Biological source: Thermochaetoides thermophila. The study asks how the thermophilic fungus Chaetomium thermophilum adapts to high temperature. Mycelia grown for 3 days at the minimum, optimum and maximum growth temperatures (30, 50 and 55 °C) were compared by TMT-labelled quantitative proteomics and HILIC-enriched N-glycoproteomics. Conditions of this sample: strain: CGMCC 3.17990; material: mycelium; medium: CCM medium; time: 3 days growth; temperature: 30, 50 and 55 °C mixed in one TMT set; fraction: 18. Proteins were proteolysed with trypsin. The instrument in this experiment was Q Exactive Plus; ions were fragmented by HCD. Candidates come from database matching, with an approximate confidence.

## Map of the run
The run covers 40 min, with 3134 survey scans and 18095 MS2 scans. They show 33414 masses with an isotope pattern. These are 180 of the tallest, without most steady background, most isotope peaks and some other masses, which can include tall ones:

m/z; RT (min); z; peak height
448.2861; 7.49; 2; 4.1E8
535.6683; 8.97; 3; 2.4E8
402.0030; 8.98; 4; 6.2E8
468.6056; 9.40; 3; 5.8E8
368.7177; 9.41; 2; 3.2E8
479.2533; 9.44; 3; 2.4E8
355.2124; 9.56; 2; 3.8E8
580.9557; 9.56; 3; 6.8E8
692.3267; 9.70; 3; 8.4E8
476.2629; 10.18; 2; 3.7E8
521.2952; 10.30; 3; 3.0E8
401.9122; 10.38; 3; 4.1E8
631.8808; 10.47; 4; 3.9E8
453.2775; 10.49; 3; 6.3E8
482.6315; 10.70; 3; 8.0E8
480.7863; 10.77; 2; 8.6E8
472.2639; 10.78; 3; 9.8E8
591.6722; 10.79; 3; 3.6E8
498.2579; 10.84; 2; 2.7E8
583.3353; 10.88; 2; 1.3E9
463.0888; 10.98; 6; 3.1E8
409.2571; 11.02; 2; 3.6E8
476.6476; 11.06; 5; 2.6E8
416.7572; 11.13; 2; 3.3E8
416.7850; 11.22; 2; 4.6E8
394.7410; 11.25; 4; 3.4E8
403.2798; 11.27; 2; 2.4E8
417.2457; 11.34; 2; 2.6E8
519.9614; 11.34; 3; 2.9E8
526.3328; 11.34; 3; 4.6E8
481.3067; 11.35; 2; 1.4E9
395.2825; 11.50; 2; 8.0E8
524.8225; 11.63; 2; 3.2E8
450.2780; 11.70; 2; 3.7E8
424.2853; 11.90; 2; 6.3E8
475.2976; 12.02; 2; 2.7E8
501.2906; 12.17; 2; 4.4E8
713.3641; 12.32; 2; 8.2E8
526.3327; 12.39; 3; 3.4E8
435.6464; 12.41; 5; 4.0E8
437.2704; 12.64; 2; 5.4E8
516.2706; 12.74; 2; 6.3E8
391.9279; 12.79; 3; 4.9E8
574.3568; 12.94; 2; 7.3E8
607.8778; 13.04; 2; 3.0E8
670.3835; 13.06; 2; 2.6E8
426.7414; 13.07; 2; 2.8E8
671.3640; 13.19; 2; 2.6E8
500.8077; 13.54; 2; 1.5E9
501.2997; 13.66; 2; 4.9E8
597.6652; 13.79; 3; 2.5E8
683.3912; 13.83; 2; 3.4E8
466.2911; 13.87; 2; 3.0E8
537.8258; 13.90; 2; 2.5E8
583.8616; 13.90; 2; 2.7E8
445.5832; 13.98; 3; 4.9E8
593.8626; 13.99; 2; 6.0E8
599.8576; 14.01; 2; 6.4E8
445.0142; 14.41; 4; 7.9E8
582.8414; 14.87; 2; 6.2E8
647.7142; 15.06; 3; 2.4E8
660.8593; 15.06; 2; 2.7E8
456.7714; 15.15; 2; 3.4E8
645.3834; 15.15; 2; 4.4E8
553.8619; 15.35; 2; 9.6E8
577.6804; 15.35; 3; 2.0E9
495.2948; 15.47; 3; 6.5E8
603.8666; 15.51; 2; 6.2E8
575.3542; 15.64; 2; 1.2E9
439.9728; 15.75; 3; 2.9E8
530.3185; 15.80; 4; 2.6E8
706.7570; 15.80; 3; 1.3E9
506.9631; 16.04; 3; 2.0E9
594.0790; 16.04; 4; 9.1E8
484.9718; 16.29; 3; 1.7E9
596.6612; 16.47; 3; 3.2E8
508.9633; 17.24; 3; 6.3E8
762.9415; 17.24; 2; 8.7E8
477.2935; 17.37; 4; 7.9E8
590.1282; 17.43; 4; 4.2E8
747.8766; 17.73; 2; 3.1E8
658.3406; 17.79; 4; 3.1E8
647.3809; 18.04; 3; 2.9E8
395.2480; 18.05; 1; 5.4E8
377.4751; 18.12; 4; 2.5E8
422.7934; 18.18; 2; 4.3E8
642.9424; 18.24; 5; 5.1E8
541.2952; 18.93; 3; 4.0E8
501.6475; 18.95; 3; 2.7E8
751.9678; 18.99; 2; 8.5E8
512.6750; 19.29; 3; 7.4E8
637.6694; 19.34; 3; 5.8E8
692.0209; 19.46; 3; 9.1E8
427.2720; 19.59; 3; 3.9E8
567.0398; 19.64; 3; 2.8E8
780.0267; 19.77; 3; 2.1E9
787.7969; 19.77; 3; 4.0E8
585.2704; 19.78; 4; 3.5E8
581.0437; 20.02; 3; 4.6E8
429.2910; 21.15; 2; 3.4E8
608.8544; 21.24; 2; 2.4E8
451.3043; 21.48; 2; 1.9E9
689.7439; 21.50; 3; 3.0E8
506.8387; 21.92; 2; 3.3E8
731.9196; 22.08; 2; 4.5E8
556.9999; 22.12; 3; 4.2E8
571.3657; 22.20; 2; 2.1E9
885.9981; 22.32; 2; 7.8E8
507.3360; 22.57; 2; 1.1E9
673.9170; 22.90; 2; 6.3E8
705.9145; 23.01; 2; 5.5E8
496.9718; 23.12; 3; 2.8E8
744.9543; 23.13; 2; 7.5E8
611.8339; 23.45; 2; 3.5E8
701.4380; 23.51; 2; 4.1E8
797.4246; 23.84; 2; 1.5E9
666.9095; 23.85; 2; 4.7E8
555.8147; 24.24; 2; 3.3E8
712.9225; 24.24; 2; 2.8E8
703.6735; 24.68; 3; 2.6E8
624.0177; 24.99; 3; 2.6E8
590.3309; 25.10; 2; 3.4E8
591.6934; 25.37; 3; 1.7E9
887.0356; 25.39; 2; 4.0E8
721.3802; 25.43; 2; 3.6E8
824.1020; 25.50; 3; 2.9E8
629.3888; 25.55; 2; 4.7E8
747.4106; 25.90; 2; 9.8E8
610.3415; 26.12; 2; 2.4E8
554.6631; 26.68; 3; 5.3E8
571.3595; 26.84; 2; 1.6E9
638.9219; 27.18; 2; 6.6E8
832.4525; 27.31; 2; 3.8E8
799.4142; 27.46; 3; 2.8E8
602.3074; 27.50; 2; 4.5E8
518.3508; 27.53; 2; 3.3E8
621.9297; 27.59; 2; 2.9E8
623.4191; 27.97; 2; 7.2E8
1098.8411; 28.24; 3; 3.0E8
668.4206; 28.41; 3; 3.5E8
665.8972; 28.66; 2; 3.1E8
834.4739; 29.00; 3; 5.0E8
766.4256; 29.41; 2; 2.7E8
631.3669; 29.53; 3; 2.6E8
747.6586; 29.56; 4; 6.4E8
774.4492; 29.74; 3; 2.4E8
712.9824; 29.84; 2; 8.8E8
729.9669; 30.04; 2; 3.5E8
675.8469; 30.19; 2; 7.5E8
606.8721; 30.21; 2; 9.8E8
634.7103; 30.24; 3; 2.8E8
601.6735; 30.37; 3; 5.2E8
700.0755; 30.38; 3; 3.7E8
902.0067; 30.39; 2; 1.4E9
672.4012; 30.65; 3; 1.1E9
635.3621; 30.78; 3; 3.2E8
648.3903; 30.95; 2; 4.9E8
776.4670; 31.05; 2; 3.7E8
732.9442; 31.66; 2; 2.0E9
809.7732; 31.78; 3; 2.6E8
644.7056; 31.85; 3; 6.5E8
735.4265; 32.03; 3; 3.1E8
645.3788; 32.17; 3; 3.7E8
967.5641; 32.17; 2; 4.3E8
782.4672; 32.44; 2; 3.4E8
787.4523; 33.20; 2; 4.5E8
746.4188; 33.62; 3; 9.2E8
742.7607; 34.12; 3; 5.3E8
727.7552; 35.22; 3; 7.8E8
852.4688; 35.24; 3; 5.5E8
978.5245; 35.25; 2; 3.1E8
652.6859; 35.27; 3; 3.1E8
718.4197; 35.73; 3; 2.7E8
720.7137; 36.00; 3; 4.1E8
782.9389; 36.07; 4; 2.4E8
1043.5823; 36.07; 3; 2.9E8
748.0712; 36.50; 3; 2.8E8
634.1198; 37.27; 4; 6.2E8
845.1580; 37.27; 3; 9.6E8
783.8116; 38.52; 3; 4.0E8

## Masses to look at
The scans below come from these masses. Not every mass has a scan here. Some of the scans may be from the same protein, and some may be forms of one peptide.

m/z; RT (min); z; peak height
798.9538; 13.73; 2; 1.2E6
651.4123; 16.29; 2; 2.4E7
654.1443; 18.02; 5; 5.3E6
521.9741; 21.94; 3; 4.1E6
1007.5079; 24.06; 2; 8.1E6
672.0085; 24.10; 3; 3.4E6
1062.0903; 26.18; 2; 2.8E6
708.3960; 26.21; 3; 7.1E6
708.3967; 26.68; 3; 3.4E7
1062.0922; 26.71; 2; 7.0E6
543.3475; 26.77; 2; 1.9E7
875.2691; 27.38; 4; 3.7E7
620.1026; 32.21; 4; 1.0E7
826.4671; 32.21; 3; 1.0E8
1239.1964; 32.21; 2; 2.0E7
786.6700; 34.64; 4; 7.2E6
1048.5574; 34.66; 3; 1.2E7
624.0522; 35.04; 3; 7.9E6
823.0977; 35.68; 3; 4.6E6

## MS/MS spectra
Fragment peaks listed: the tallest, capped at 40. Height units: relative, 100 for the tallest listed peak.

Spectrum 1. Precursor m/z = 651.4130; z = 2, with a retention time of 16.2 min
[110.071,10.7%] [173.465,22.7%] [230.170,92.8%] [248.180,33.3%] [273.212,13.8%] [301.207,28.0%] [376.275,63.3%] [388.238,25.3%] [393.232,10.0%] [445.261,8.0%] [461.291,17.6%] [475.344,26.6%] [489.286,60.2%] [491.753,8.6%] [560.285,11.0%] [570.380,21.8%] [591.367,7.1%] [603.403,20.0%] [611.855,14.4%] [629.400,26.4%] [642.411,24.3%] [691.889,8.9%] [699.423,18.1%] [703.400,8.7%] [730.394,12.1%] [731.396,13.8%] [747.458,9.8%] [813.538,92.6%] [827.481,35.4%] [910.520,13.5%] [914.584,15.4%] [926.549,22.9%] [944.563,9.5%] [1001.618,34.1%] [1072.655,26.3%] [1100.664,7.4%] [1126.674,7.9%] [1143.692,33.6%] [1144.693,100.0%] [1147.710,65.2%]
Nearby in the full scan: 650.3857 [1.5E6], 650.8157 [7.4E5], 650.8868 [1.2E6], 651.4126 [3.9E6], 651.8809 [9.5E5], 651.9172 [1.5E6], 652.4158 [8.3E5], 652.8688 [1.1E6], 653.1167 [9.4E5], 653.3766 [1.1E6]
Matched peaks:
- y1 +K(tmt), 376.28
- y2 +V, 475.34
- y3 +Q, 603.40
- y5 +PL, 813.54
- y6 +T, 914.58
- y7 +S, 1001.62
- b1 +(tmt)-A, 301.21
- b2 +S, 388.24
- b3 +T, 489.29
- b5 +PL, 699.42
- b6 +Q, 827.48
- b7 +V, 926.55
- a1, 273.21
- a3, 461.29
- prec-H2O^2, 642.41
- tag ion, 230.17
Peptide candidates:
1. (tmt)-ASTPLQVK(tmt), 99%
From: General negative regulator of transcription subunit 1 (CTHT_0042750, G0SAL9, Chaetomium thermophilum)

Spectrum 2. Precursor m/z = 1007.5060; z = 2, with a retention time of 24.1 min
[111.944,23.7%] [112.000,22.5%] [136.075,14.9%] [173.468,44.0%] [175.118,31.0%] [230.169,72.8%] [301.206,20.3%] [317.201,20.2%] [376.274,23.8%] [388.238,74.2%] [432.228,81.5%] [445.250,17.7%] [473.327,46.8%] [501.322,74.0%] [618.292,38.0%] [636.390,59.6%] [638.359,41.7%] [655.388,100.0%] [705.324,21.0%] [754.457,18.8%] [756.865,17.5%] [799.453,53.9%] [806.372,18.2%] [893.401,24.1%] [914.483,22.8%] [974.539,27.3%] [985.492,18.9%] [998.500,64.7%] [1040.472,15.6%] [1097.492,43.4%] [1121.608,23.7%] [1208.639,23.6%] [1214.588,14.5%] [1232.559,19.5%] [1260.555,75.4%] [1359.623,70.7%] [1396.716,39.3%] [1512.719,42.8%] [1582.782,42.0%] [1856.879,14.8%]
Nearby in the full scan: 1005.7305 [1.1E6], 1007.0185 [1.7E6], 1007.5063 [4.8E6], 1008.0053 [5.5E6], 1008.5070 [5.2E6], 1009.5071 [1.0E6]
Matched peaks:
- y1 +R, 175.12
- y4 +GVN, 445.25
- y6 +PL, 655.39
- y7 +V, 754.46
- y9 +GY, 974.54
- y10 +F, 1121.61
- y11 +S, 1208.64
- y13 +ST, 1396.72
- y15 +GE, 1582.78
- b1 +(tmt)-S, 317.20
- b2 +D, 432.23
- b4 +GE, 618.29
- b5 +S, 705.32
- b6 +T, 806.37
- b7 +S, 893.40
- b8 +F, 1040.47
- b9 +G, 1097.49
- b10 +Y, 1260.56
- b11 +V, 1359.62
- y6-NH3, 638.36
- a10, 1232.56
- prec-H2O^2, 998.50
- imm(Y), 136.08
- tag ion, 230.17
Peptide candidates:
1. (tmt)-SDGESTSFGYVPLGVNR, 99%
From: General negative regulator of transcription subunit 1 (CTHT_0042750, G0SAL9, Chaetomium thermophilum)

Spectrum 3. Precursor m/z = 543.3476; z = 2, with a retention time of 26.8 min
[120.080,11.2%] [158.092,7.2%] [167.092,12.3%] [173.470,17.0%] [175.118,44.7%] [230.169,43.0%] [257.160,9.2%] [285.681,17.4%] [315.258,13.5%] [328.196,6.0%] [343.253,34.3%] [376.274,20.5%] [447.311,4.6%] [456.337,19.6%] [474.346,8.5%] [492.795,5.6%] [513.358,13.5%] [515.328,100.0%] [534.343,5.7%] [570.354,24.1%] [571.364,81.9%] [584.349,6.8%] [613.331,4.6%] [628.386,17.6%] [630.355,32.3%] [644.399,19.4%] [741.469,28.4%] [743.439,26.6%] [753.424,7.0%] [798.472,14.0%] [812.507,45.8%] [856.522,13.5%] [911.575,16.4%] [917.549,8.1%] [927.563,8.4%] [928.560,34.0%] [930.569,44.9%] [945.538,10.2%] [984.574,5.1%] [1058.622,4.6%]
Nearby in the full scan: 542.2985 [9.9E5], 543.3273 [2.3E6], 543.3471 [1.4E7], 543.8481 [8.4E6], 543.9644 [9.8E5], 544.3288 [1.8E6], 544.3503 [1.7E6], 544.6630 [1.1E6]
Matched peaks:
- y1 +R, 175.12
- y5, 515.33
- y6 +D, 630.36
- y7 +I, 743.44
- b1 +(tmt)-L, 343.25
- b2 +I, 456.34
- b3 +D, 571.36
- b5 +AV, 741.47
- b7 +VA, 911.58
- y1-NH3, 158.09
- y3-NH3, 328.20
- y6-NH3, 613.33
- a1, 315.26
- prec-H2O^2, 534.34
- tag ion, 230.17
Peptide candidates:
1. (tmt)-LIDAVVAR, 85%
2. (tmt)-LIDAVAVR, 10%
From: General negative regulator of transcription subunit 1 (CTHT_0042750, G0SAL9, Chaetomium thermophilum)

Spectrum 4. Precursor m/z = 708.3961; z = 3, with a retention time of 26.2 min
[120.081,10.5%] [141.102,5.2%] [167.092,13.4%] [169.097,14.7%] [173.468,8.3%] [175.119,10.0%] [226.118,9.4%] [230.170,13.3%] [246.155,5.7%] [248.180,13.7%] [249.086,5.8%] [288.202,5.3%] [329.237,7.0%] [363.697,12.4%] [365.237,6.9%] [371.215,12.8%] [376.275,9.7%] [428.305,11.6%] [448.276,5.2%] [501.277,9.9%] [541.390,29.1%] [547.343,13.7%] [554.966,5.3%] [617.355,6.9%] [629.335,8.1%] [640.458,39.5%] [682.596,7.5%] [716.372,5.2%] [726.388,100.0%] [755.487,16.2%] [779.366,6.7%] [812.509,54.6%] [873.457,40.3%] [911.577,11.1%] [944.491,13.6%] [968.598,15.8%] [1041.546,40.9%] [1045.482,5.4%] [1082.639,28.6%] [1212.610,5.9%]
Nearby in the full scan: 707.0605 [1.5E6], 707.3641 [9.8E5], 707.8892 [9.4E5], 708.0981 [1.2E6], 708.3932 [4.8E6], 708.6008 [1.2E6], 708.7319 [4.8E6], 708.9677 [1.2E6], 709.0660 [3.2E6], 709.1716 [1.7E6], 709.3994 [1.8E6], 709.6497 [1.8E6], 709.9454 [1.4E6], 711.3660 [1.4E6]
Matched peaks:
- y1 +R, 175.12
- y5, 501.28
- y6 +Q, 629.34
- y7 +P, 726.39
- y7^2, 363.70
- y8 +F, 873.46
- y9 +A, 944.49
- y10 +P, 1041.55
- y12 +GN, 1212.61
- b1 +(tmt)-V, 329.24
- b2 +V, 428.31
- b3 +L, 541.39
- b4 +V, 640.46
- b5 +N(deam), 755.49
- b6 +G, 812.51
- b7 +V, 911.58
- b8 +G, 968.60
- b9 +N, 1082.64
- int(PA-CO), 141.10
- int(PA), 169.10
- int(PQ), 226.12
- imm(F), 120.08
- tag ion, 230.17
Peptide candidates:
1. (tmt)-VVLVN(deam)GVGNPAFPQAASPR, 99%
From: Rhodanese domain-containing protein (CTHT_0072010, G0SFT0, Chaetomium thermophilum)

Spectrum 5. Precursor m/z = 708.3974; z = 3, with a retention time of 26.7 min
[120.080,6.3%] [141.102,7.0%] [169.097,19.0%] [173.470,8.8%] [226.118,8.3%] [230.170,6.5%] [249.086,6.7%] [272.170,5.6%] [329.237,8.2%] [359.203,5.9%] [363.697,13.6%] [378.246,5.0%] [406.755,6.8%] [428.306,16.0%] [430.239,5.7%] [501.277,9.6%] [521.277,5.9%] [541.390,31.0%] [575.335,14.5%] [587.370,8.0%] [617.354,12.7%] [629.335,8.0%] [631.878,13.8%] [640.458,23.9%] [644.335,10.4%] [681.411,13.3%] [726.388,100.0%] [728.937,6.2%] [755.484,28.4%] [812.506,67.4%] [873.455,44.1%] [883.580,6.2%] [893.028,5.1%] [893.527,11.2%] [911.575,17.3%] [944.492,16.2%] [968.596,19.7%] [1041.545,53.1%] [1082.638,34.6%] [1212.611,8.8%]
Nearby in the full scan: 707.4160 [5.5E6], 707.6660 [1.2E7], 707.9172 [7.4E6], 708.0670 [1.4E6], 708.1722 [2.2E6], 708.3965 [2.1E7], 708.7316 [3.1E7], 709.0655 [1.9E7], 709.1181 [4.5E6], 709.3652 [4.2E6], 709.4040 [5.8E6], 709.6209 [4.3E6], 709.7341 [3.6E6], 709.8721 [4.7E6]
Same precursor as scan 4. Recurring here: that scan's y5, y6, y7, y7^2, y8, y9, y10 and y12.
Matched peaks:
- y2 +PR, 272.17
- y3 +S, 359.20
- y4 +A, 430.24
- y5 +A, 501.28
- y6 +Q, 629.34
- y7 +P, 726.39
- y7^2, 363.70
- y8 +F, 873.46
- y9 +A, 944.49
- y10 +P, 1041.55
- y10^2, 521.28
- y12 +GN, 1212.61
- b1 +(tmt)-V, 329.24
- b2 +V, 428.31
- b3 +L, 541.39
- b4 +V, 640.46
- b5 +N(deam), 755.48
- b6 +G, 812.51
- b7 +V, 911.58
- b8 +G, 968.60
- b9 +N, 1082.64
- a7, 883.58
- int(PA-CO), 141.10
- int(PA), 169.10
- int(PQ), 226.12
- imm(F), 120.08
- tag ion, 230.17
Peptide candidates:
1. (tmt)-VVLVN(deam)GVGNPAFPQAASPR, 99%
From: Rhodanese domain-containing protein (CTHT_0072010, G0SFT0, Chaetomium thermophilum)

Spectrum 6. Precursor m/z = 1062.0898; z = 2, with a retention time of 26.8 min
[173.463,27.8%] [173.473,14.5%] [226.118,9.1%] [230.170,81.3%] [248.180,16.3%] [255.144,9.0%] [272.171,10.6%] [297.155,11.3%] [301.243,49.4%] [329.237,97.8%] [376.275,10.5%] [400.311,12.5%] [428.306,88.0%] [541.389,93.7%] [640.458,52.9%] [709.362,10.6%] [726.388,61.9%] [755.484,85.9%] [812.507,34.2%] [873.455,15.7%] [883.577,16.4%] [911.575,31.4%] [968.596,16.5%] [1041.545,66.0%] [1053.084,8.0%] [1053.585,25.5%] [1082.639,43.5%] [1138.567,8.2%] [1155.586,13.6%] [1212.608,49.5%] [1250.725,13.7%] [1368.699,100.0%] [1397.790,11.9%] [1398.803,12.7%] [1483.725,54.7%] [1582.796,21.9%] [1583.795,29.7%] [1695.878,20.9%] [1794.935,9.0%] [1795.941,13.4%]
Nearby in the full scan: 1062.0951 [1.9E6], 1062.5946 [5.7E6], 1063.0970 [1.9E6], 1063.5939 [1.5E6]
Same neutral mass as scan 4, in a different charge state. Shared peaks include that scan's b6, b7, b8, b9, y7, y8, y10 and y12.
Matched peaks:
- y2 +PR, 272.17
- y7, 726.39
- y8 +F, 873.46
- y10 +PA, 1041.55
- y11 +N, 1155.59
- y12 +G, 1212.61
- y14 +GV, 1368.70
- y15 +N(deam), 1483.73
- y16 +V, 1582.80
- y17 +L, 1695.88
- y18 +V, 1794.94
- b1 +(tmt)-V, 329.24
- b2 +V, 428.31
- b3 +L, 541.39
- b4 +V, 640.46
- b5 +N(deam), 755.48
- b6 +G, 812.51
- b7 +V, 911.58
- b8 +G, 968.60
- b9 +N, 1082.64
- b11 +PA, 1250.73
- b12 +F, 1397.79
- y2-NH3, 255.14
- y7-NH3, 709.36
- y11-NH3, 1138.57
- a1, 301.24
- a2, 400.31
- a7, 883.58
- prec-H2O^2, 1053.08
- prec-NH3^2, 1053.59
- int(PQ), 226.12
- int(PQA), 297.16
- tag ion, 230.17
- b12 isotope, 1398.80
- y16 isotope, 1583.80
- y18 isotope, 1795.94
Peptide candidates:
1. (tmt)-VVLVN(deam)GVGNPAFPQAASPR, 99%
From: Rhodanese domain-containing protein (CTHT_0072010, G0SFT0, Chaetomium thermophilum)

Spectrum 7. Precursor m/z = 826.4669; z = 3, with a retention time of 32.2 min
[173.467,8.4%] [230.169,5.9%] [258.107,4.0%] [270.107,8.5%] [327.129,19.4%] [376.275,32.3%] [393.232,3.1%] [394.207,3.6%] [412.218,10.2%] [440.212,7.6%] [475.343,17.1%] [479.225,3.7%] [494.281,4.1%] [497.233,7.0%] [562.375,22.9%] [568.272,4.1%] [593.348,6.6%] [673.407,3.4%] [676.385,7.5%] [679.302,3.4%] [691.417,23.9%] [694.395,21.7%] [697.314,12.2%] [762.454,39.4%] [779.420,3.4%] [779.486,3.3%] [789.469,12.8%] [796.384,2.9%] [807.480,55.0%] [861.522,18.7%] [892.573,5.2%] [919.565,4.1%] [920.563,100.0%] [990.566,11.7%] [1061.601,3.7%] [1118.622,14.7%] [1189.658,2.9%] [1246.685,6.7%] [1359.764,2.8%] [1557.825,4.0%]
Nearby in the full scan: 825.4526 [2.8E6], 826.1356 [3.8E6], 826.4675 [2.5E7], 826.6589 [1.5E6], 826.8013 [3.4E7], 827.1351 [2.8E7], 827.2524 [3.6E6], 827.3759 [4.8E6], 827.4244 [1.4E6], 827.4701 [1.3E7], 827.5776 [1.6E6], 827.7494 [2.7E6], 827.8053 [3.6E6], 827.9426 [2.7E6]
Matched peaks:
- y1 +K(tmt), 376.28
- y2 +V, 475.34
- y3 +S, 562.38
- y4 +E, 691.42
- y5 +A, 762.45
- y6 +V, 861.52
- y7 +E, 990.57
- y8 +A, 1061.60
- y9 +G, 1118.62
- y14, 1557.83
- y14^2, 779.42
- b1 +(tmt)-Y, 393.23
- b2 +T, 494.28
- b3 +V, 593.35
- b4 +T, 694.40
- b5 +L, 807.48
- b6 +I, 920.56
- b9 +PGD, 1189.66
- b10 +G, 1246.69
- b11 +I, 1359.76
- y4-H2O, 673.41
- b4-H2O, 676.39
- b5-H2O, 789.47
- a5, 779.49
- a6, 892.57
- int(GAE), 258.11
- int(PGD), 270.11
- int(PGDG), 327.13
- int(PGDGI), 440.21
- int(PGDGIG), 497.23
- tag ion, 230.17
Peptide candidates:
1. (tmt)-YTVTLIPGDGIGAEVAESVK(tmt), 99%
From: Isocitrate dehydrogenase [NAD] subunit 1, mitochondrial (CTHT_0055800, G0SC38, Chaetomium thermophilum)

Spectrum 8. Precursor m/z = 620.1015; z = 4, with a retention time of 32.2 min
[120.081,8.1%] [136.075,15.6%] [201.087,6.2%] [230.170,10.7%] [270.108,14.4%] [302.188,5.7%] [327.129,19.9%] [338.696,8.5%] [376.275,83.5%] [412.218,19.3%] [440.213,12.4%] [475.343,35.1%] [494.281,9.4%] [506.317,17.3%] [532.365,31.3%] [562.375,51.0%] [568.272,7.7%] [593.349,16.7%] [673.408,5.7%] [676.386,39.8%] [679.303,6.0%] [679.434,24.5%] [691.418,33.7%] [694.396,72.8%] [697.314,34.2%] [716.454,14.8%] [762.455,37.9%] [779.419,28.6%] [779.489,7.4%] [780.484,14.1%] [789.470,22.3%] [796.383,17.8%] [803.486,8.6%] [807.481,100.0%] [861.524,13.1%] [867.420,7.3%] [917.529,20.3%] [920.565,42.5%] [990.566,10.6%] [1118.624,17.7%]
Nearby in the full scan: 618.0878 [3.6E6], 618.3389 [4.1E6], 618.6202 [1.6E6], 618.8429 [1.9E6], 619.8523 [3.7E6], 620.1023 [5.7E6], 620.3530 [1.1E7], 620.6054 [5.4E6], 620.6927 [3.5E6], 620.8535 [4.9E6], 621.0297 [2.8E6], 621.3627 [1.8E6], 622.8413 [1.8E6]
Same neutral mass as scan 7, in a different charge state and at about the same time. The peaks in common include that scan's y2, y3, y4, y5, y6, y7, y9 and y14^2.
Matched peaks:
- y1 +K(tmt), 376.28
- y2 +V, 475.34
- y3 +S, 562.38
- y4 +E, 691.42
- y5 +A, 762.46
- y6 +V, 861.52
- y7 +E, 990.57
- y9 +GA, 1118.62
- y14^2, 779.42
- b2 +(tmt)-YT, 494.28
- b3 +V, 593.35
- b4 +T, 694.40
- b5 +L, 807.48
- b6 +I, 920.57
- y4-H2O, 673.41
- b4-H2O, 676.39
- b5-H2O, 789.47
- a5, 779.49
- int(AE), 201.09
- int(PGD), 270.11
- int(PGDG), 327.13
- int(PGDGI), 440.21
- imm(Y), 136.08
- tag ion, 230.17
Peptide candidates:
1. (tmt)-YTVTLIPGDGIGAEVAESVK(tmt), 99%
From: Isocitrate dehydrogenase [NAD] subunit 1, mitochondrial (CTHT_0055800, G0SC38, Chaetomium thermophilum)

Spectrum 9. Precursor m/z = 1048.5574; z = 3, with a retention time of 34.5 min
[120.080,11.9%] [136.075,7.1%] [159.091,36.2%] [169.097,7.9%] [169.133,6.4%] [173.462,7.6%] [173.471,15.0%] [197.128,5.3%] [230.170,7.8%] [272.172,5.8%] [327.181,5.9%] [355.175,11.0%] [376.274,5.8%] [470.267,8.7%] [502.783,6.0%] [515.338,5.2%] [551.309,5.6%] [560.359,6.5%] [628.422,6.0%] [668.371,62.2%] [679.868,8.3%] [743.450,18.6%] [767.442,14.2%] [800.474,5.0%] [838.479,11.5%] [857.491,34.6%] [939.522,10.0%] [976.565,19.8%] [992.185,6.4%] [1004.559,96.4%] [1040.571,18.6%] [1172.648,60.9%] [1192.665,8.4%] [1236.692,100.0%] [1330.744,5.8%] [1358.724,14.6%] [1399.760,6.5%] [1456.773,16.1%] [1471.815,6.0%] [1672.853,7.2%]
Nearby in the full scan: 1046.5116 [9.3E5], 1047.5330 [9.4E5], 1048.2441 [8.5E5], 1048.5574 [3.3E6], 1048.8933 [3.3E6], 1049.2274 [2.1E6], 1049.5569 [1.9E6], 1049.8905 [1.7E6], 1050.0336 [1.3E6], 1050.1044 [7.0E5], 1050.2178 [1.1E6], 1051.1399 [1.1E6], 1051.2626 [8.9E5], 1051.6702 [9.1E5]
Matched peaks:
- y2 +PR, 272.17
- y4 +PT, 470.27
- y6 +PT, 668.37
- y7 +V, 767.44
- y8 +A, 838.48
- y9 +T, 939.52
- y10 +T, 1040.57
- y12 +PV, 1236.69
- y13 +Y, 1399.76
- y14 +G, 1456.77
- y16 +SE, 1672.85
- b3 +(tmt)-VSV, 515.34
- b4 +L, 628.42
- b5 +D, 743.45
- b6 +G, 800.47
- b7 +G, 857.49
- b8 +F, 1004.56
- b10 +PA, 1172.65
- b11 +W, 1358.72
- b12 +L, 1471.82
- a8, 976.57
- int(PA), 169.10
- int(PV-CO), 169.13
- int(PV), 197.13
- int(PAW), 355.18
- imm(F), 120.08
- imm(Y), 136.08
- imm(W), 159.09
- tag ion, 230.17
Peptide candidates:
1. (tmt)-VSVLDGGFPAWLSEGYPVTTAVPTPTPR, 99%
From: Rhodanese domain-containing protein (CTHT_0072010, G0SFT0, Chaetomium thermophilum)

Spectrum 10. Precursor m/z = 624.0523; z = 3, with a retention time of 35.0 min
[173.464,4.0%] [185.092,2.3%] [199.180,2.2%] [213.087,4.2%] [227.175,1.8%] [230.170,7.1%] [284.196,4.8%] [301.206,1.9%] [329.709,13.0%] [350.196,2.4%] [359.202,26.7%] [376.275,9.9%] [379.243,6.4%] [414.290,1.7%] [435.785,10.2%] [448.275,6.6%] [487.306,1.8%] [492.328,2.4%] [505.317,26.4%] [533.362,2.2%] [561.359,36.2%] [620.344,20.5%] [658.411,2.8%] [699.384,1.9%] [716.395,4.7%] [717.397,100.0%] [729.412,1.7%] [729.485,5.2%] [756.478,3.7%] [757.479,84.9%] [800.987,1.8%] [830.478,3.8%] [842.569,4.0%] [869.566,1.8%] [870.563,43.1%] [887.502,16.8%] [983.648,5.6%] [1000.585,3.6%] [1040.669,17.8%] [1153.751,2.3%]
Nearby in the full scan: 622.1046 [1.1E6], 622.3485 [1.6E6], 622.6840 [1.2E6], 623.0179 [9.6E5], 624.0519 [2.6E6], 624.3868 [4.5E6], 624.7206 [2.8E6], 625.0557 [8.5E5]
Matched peaks:
- y1 +K(tmt), 376.28
- y2 +E, 505.32
- y3 +D, 620.34
- y4 +P, 717.40
- y4^2, 359.20
- y5 +L, 830.48
- y6 +G, 887.50
- y7 +L, 1000.59
- b1 +(tmt)-A, 301.21
- b2 +F, 448.28
- b3 +L, 561.36
- b4 +P, 658.41
- b5 +V, 757.48
- b6 +I, 870.56
- b7 +L, 983.65
- b8 +G, 1040.67
- b9 +L, 1153.75
- y2-H2O, 487.31
- y4-H2O, 699.38
- y4-H2O^2, 350.20
- a3, 533.36
- a5, 729.49
- a6, 842.57
- int(PD-CO), 185.09
- int(IL-CO), 199.18
- int(PD), 213.09
- int(IL), 227.18
- int(ILG), 284.20
- tag ion, 230.17
Peptide candidates:
1. (tmt)-AFLPVILGLPDEK(tmt), 99%
From: General negative regulator of transcription subunit 1 (CTHT_0042750, G0SAL9, Chaetomium thermophilum)

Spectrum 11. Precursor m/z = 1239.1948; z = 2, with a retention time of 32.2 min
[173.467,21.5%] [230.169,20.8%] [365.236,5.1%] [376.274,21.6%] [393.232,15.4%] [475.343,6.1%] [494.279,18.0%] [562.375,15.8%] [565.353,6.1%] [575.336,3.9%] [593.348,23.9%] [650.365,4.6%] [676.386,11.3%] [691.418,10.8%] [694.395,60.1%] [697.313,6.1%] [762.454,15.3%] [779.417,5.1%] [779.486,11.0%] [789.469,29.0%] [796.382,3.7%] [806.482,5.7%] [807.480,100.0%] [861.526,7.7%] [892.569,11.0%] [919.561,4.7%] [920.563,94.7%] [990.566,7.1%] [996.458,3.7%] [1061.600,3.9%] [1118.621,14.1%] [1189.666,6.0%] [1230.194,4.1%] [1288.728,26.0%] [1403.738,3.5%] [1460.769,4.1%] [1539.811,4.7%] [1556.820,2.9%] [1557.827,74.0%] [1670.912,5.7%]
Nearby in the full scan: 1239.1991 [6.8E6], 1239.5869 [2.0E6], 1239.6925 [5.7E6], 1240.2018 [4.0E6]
Same neutral mass as scan 8, in a different charge state and at about the same time. Shared peaks include scan 8's y2, y3, y4, y5, y6, y7, y9 and y14^2.
Matched peaks:
- y1 +K(tmt), 376.27
- y2 +V, 475.34
- y3 +S, 562.38
- y4 +E, 691.42
- y5 +A, 762.45
- y6 +V, 861.53
- y7 +E, 990.57
- y8 +A, 1061.60
- y9 +G, 1118.62
- y11 +GI, 1288.73
- y13 +GD, 1460.77
- y14 +P, 1557.83
- y14^2, 779.42
- y15 +I, 1670.91
- b1 +(tmt)-Y, 393.23
- b2 +T, 494.28
- b3 +V, 593.35
- b4 +T, 694.40
- b5 +L, 807.48
- b6 +I, 920.56
- b9 +PGD, 1189.67
- y14-H2O, 1539.81
- b3-H2O, 575.34
- b4-H2O, 676.39
- b5-H2O, 789.47
- a1, 365.24
- a3, 565.35
- a5, 779.49
- a6, 892.57
- prec-H2O^2, 1230.19
- tag ion, 230.17
Peptide candidates:
1. (tmt)-YTVTLIPGDGIGAEVAESVK(tmt), 99%
From: Isocitrate dehydrogenase [NAD] subunit 1, mitochondrial (CTHT_0055800, G0SC38, Chaetomium thermophilum)

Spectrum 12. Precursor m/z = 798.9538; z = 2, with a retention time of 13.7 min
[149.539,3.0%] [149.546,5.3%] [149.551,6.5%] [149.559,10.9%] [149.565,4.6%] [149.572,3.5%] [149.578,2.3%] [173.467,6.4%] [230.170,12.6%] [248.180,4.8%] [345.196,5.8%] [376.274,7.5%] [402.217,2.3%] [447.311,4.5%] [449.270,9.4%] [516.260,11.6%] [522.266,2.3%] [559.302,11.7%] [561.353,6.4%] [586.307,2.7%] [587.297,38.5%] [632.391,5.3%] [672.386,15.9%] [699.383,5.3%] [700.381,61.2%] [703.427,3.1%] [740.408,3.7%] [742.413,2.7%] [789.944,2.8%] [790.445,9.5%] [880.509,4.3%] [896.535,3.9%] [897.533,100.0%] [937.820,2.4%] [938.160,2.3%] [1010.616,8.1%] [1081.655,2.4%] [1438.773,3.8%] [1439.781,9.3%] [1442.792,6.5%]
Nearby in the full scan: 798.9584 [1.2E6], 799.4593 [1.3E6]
Matched peaks:
- y1 +K(tmt), 376.27
- y2 +A, 447.31
- y3 +N, 561.35
- y4 +A, 632.39
- y5 +A, 703.43
- y7 +PP, 897.53
- y7^2, 449.27
- y8 +L, 1010.62
- y9 +A, 1081.66
- b1 +(tmt)-D, 345.20
- b2 +G, 402.22
- b3 +N, 516.26
- b4 +A, 587.30
- b5 +L, 700.38
- y7-NH3, 880.51
- a4, 559.30
- a5, 672.39
- prec-H2O^2, 789.94
- prec-NH3^2, 790.45
- int(PPAANA), 522.27
- tag ion, 230.17
Peptide candidates:
1. (tmt)-DGNALPPAANAK(tmt), 99%
From: General negative regulator of transcription subunit 1 (CTHT_0042750, G0SAL9, Chaetomium thermophilum)

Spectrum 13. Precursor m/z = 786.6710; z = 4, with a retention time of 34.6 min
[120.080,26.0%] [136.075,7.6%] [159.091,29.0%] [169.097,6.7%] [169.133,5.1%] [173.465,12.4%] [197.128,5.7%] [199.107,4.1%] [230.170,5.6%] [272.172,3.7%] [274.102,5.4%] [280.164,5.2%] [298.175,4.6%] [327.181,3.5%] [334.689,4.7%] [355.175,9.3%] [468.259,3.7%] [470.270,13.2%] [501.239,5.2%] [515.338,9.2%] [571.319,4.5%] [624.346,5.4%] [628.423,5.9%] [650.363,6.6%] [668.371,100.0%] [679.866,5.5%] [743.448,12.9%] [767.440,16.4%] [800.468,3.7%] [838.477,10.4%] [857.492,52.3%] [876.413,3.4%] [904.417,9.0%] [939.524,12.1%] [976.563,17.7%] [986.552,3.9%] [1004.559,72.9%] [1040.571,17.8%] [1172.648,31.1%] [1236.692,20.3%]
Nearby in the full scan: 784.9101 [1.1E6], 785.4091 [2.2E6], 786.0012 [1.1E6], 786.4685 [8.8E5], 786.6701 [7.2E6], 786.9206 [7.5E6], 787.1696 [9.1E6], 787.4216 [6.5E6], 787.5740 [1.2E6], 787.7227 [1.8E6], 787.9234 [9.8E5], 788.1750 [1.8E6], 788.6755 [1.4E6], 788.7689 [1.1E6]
Same neutral mass as scan 9, in a different charge state and at about the same time. The peaks in common include that scan's y2, y4, y6, y7, y8, y9, y10 and y12.
Matched peaks:
- y2 +PR, 272.17
- y4 +PT, 470.27
- y5 +T, 571.32
- y6 +P, 668.37
- y6^2, 334.69
- y7 +V, 767.44
- y8 +A, 838.48
- y9 +T, 939.52
- y10 +T, 1040.57
- y12 +PV, 1236.69
- b3 +(tmt)-VSV, 515.34
- b4 +L, 628.42
- b5 +D, 743.45
- b6 +G, 800.47
- b7 +G, 857.49
- b8 +F, 1004.56
- b10 +PA, 1172.65
- y6-H2O, 650.36
- b8-H2O, 986.55
- a8, 976.56
- int(PA), 169.10
- int(PV-CO), 169.13
- int(PV), 197.13
- int(PT), 199.11
- int(SEG), 274.10
- int(PVT-H2O), 280.16
- int(PVT), 298.18
- int(PAW), 355.18
- int(PAWL), 468.26
- imm(F), 120.08
- imm(Y), 136.08
- imm(W), 159.09
- tag ion, 230.17
Peptide candidates:
1. (tmt)-VSVLDGGFPAWLSEGYPVTTAVPTPTPR, 99%
From: Rhodanese domain-containing protein (CTHT_0072010, G0SFT0, Chaetomium thermophilum)

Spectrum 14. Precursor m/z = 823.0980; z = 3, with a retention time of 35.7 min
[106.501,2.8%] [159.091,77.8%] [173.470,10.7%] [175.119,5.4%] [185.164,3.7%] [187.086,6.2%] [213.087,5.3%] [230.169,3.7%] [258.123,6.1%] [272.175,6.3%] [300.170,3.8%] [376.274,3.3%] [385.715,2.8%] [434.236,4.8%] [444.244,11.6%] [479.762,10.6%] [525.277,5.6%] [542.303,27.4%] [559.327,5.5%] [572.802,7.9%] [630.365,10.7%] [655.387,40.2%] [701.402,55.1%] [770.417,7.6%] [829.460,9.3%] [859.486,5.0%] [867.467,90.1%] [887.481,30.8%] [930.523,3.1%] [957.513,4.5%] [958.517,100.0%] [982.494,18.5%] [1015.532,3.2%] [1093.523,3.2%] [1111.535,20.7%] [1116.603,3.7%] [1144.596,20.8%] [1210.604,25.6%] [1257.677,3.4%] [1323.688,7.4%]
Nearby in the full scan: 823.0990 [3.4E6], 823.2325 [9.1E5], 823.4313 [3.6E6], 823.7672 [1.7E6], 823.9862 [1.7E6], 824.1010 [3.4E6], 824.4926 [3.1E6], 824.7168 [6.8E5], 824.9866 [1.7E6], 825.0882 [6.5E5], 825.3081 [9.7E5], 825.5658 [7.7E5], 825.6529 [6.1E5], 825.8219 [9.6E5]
Matched peaks:
- y1 +R, 175.12
- y5, 542.30
- y6 +L, 655.39
- y7 +D, 770.42
- y7^2, 385.72
- y8 +P, 867.47
- y8^2, 434.24
- y9 +D, 982.49
- y10 +E, 1111.54
- y11 +V, 1210.60
- y12 +I, 1323.69
- b3 +(tmt)-SLE, 559.33
- b4 +A, 630.37
- b5 +A, 701.40
- b6 +W, 887.48
- b7 +A, 958.52
- b8 +W, 1144.60
- b9 +I, 1257.68
- y5-NH3, 525.28
- y10-H2O, 1093.52
- a6, 859.49
- a7, 930.52
- a8, 1116.60
- int(DP), 213.09
- int(AW), 258.12
- int(WI-CO), 272.18
- int(WI), 300.17
- imm(W), 159.09
- tag ion, 230.17
Peptide candidates:
1. (tmt)-SLEAAWAWIVEDPDLPAAQR, 99%
From: General negative regulator of transcription subunit 1 (CTHT_0042750, G0SAL9, Chaetomium thermophilum)

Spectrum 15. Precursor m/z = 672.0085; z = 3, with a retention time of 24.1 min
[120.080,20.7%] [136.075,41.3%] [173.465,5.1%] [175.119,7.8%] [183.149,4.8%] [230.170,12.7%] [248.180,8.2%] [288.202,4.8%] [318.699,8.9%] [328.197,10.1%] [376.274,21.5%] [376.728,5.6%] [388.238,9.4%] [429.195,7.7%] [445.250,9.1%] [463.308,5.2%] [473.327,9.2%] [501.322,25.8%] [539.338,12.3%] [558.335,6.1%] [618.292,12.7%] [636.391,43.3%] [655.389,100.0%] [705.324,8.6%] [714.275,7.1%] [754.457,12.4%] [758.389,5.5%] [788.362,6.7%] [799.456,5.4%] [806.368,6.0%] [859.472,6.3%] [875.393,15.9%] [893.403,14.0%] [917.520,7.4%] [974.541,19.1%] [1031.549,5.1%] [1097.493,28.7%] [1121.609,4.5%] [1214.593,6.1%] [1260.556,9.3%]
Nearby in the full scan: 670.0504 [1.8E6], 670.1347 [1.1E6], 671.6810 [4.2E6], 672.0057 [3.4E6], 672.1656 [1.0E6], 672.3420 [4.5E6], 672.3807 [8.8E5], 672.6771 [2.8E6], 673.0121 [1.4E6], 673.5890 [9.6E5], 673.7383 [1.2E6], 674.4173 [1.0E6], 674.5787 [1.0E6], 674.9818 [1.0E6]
Same neutral mass as scan 2, in a different charge state and at about the same time. Shared peaks include that scan's b9, b10, y1, y4, y6, y7, y9 and y10.
Matched peaks:
- y1 +R, 175.12
- y4 +GVN, 445.25
- y5 +L, 558.34
- y6 +P, 655.39
- y6^2, 328.20
- y7 +V, 754.46
- y8 +Y, 917.52
- y9 +G, 974.54
- y10 +F, 1121.61
- b4, 618.29
- b5 +S, 705.32
- b6 +T, 806.37
- b7 +S, 893.40
- b9 +FG, 1097.49
- b10 +Y, 1260.56
- b6-H2O, 788.36
- b7-H2O, 875.39
- imm(F), 120.08
- imm(Y), 136.08
- tag ion, 230.17
Peptide candidates:
1. (tmt)-SDGESTSFGYVPLGVNR, 99%
From: General negative regulator of transcription subunit 1 (CTHT_0042750, G0SAL9, Chaetomium thermophilum)

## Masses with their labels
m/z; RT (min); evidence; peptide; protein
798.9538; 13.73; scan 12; (tmt)-DGNALPPAANAK(tmt); General negative regulator of transcription subunit 1 (G0SAL9)
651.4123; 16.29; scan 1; (tmt)-ASTPLQVK(tmt); General negative regulator of transcription subunit 1 (G0SAL9)
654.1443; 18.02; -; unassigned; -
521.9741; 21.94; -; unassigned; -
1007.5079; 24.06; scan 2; (tmt)-SDGESTSFGYVPLGVNR; General negative regulator of transcription subunit 1 (G0SAL9)
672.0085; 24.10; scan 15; (tmt)-SDGESTSFGYVPLGVNR; General negative regulator of transcription subunit 1 (G0SAL9)
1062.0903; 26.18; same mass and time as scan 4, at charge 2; (tmt)-VVLVN(deam)GVGNPAFPQAASPR; Rhodanese domain-containing protein (G0SFT0)
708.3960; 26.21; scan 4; (tmt)-VVLVN(deam)GVGNPAFPQAASPR; Rhodanese domain-containing protein (G0SFT0)
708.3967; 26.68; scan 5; (tmt)-VVLVN(deam)GVGNPAFPQAASPR; Rhodanese domain-containing protein (G0SFT0)
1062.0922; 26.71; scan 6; (tmt)-VVLVN(deam)GVGNPAFPQAASPR; Rhodanese domain-containing protein (G0SFT0)
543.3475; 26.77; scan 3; (tmt)-LIDAVVAR; General negative regulator of transcription subunit 1 (G0SAL9)
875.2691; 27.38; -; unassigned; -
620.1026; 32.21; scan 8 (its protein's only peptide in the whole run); (tmt)-YTVTLIPGDGIGAEVAESVK(tmt); Isocitrate dehydrogenase [NAD] subunit 1, mitochondrial (G0SC38) (rests on one peptide)
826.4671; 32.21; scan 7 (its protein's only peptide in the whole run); (tmt)-YTVTLIPGDGIGAEVAESVK(tmt); Isocitrate dehydrogenase [NAD] subunit 1, mitochondrial (G0SC38) (rests on one peptide)
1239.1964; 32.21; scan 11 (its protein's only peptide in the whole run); (tmt)-YTVTLIPGDGIGAEVAESVK(tmt); Isocitrate dehydrogenase [NAD] subunit 1, mitochondrial (G0SC38) (rests on one peptide)
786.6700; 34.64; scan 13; (tmt)-VSVLDGGFPAWLSEGYPVTTAVPTPTPR; Rhodanese domain-containing protein (G0SFT0)
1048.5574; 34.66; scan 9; (tmt)-VSVLDGGFPAWLSEGYPVTTAVPTPTPR; Rhodanese domain-containing protein (G0SFT0)
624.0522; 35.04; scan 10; (tmt)-AFLPVILGLPDEK(tmt); General negative regulator of transcription subunit 1 (G0SAL9)
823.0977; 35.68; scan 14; (tmt)-SLEAAWAWIVEDPDLPAAQR; General negative regulator of transcription subunit 1 (G0SAL9)

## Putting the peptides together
- Scans 1, 2, 3, 10, 12, 14 and 15: 6 peptides of General negative regulator of transcription subunit 1 (CTHT_0042750, G0SAL9, Chaetomium thermophilum). These scans cover residues 647-654, 706-717, 1634-1653, 1868-1880, 2026-2042 and 2044-2051 of its 2193 residues.
- Scans 4, 5, 6, 9 and 13: 2 peptides of Rhodanese domain-containing protein (CTHT_0072010, G0SFT0, Chaetomium thermophilum). These scans cover residues 131-149 and 164-191 of its 332 residues.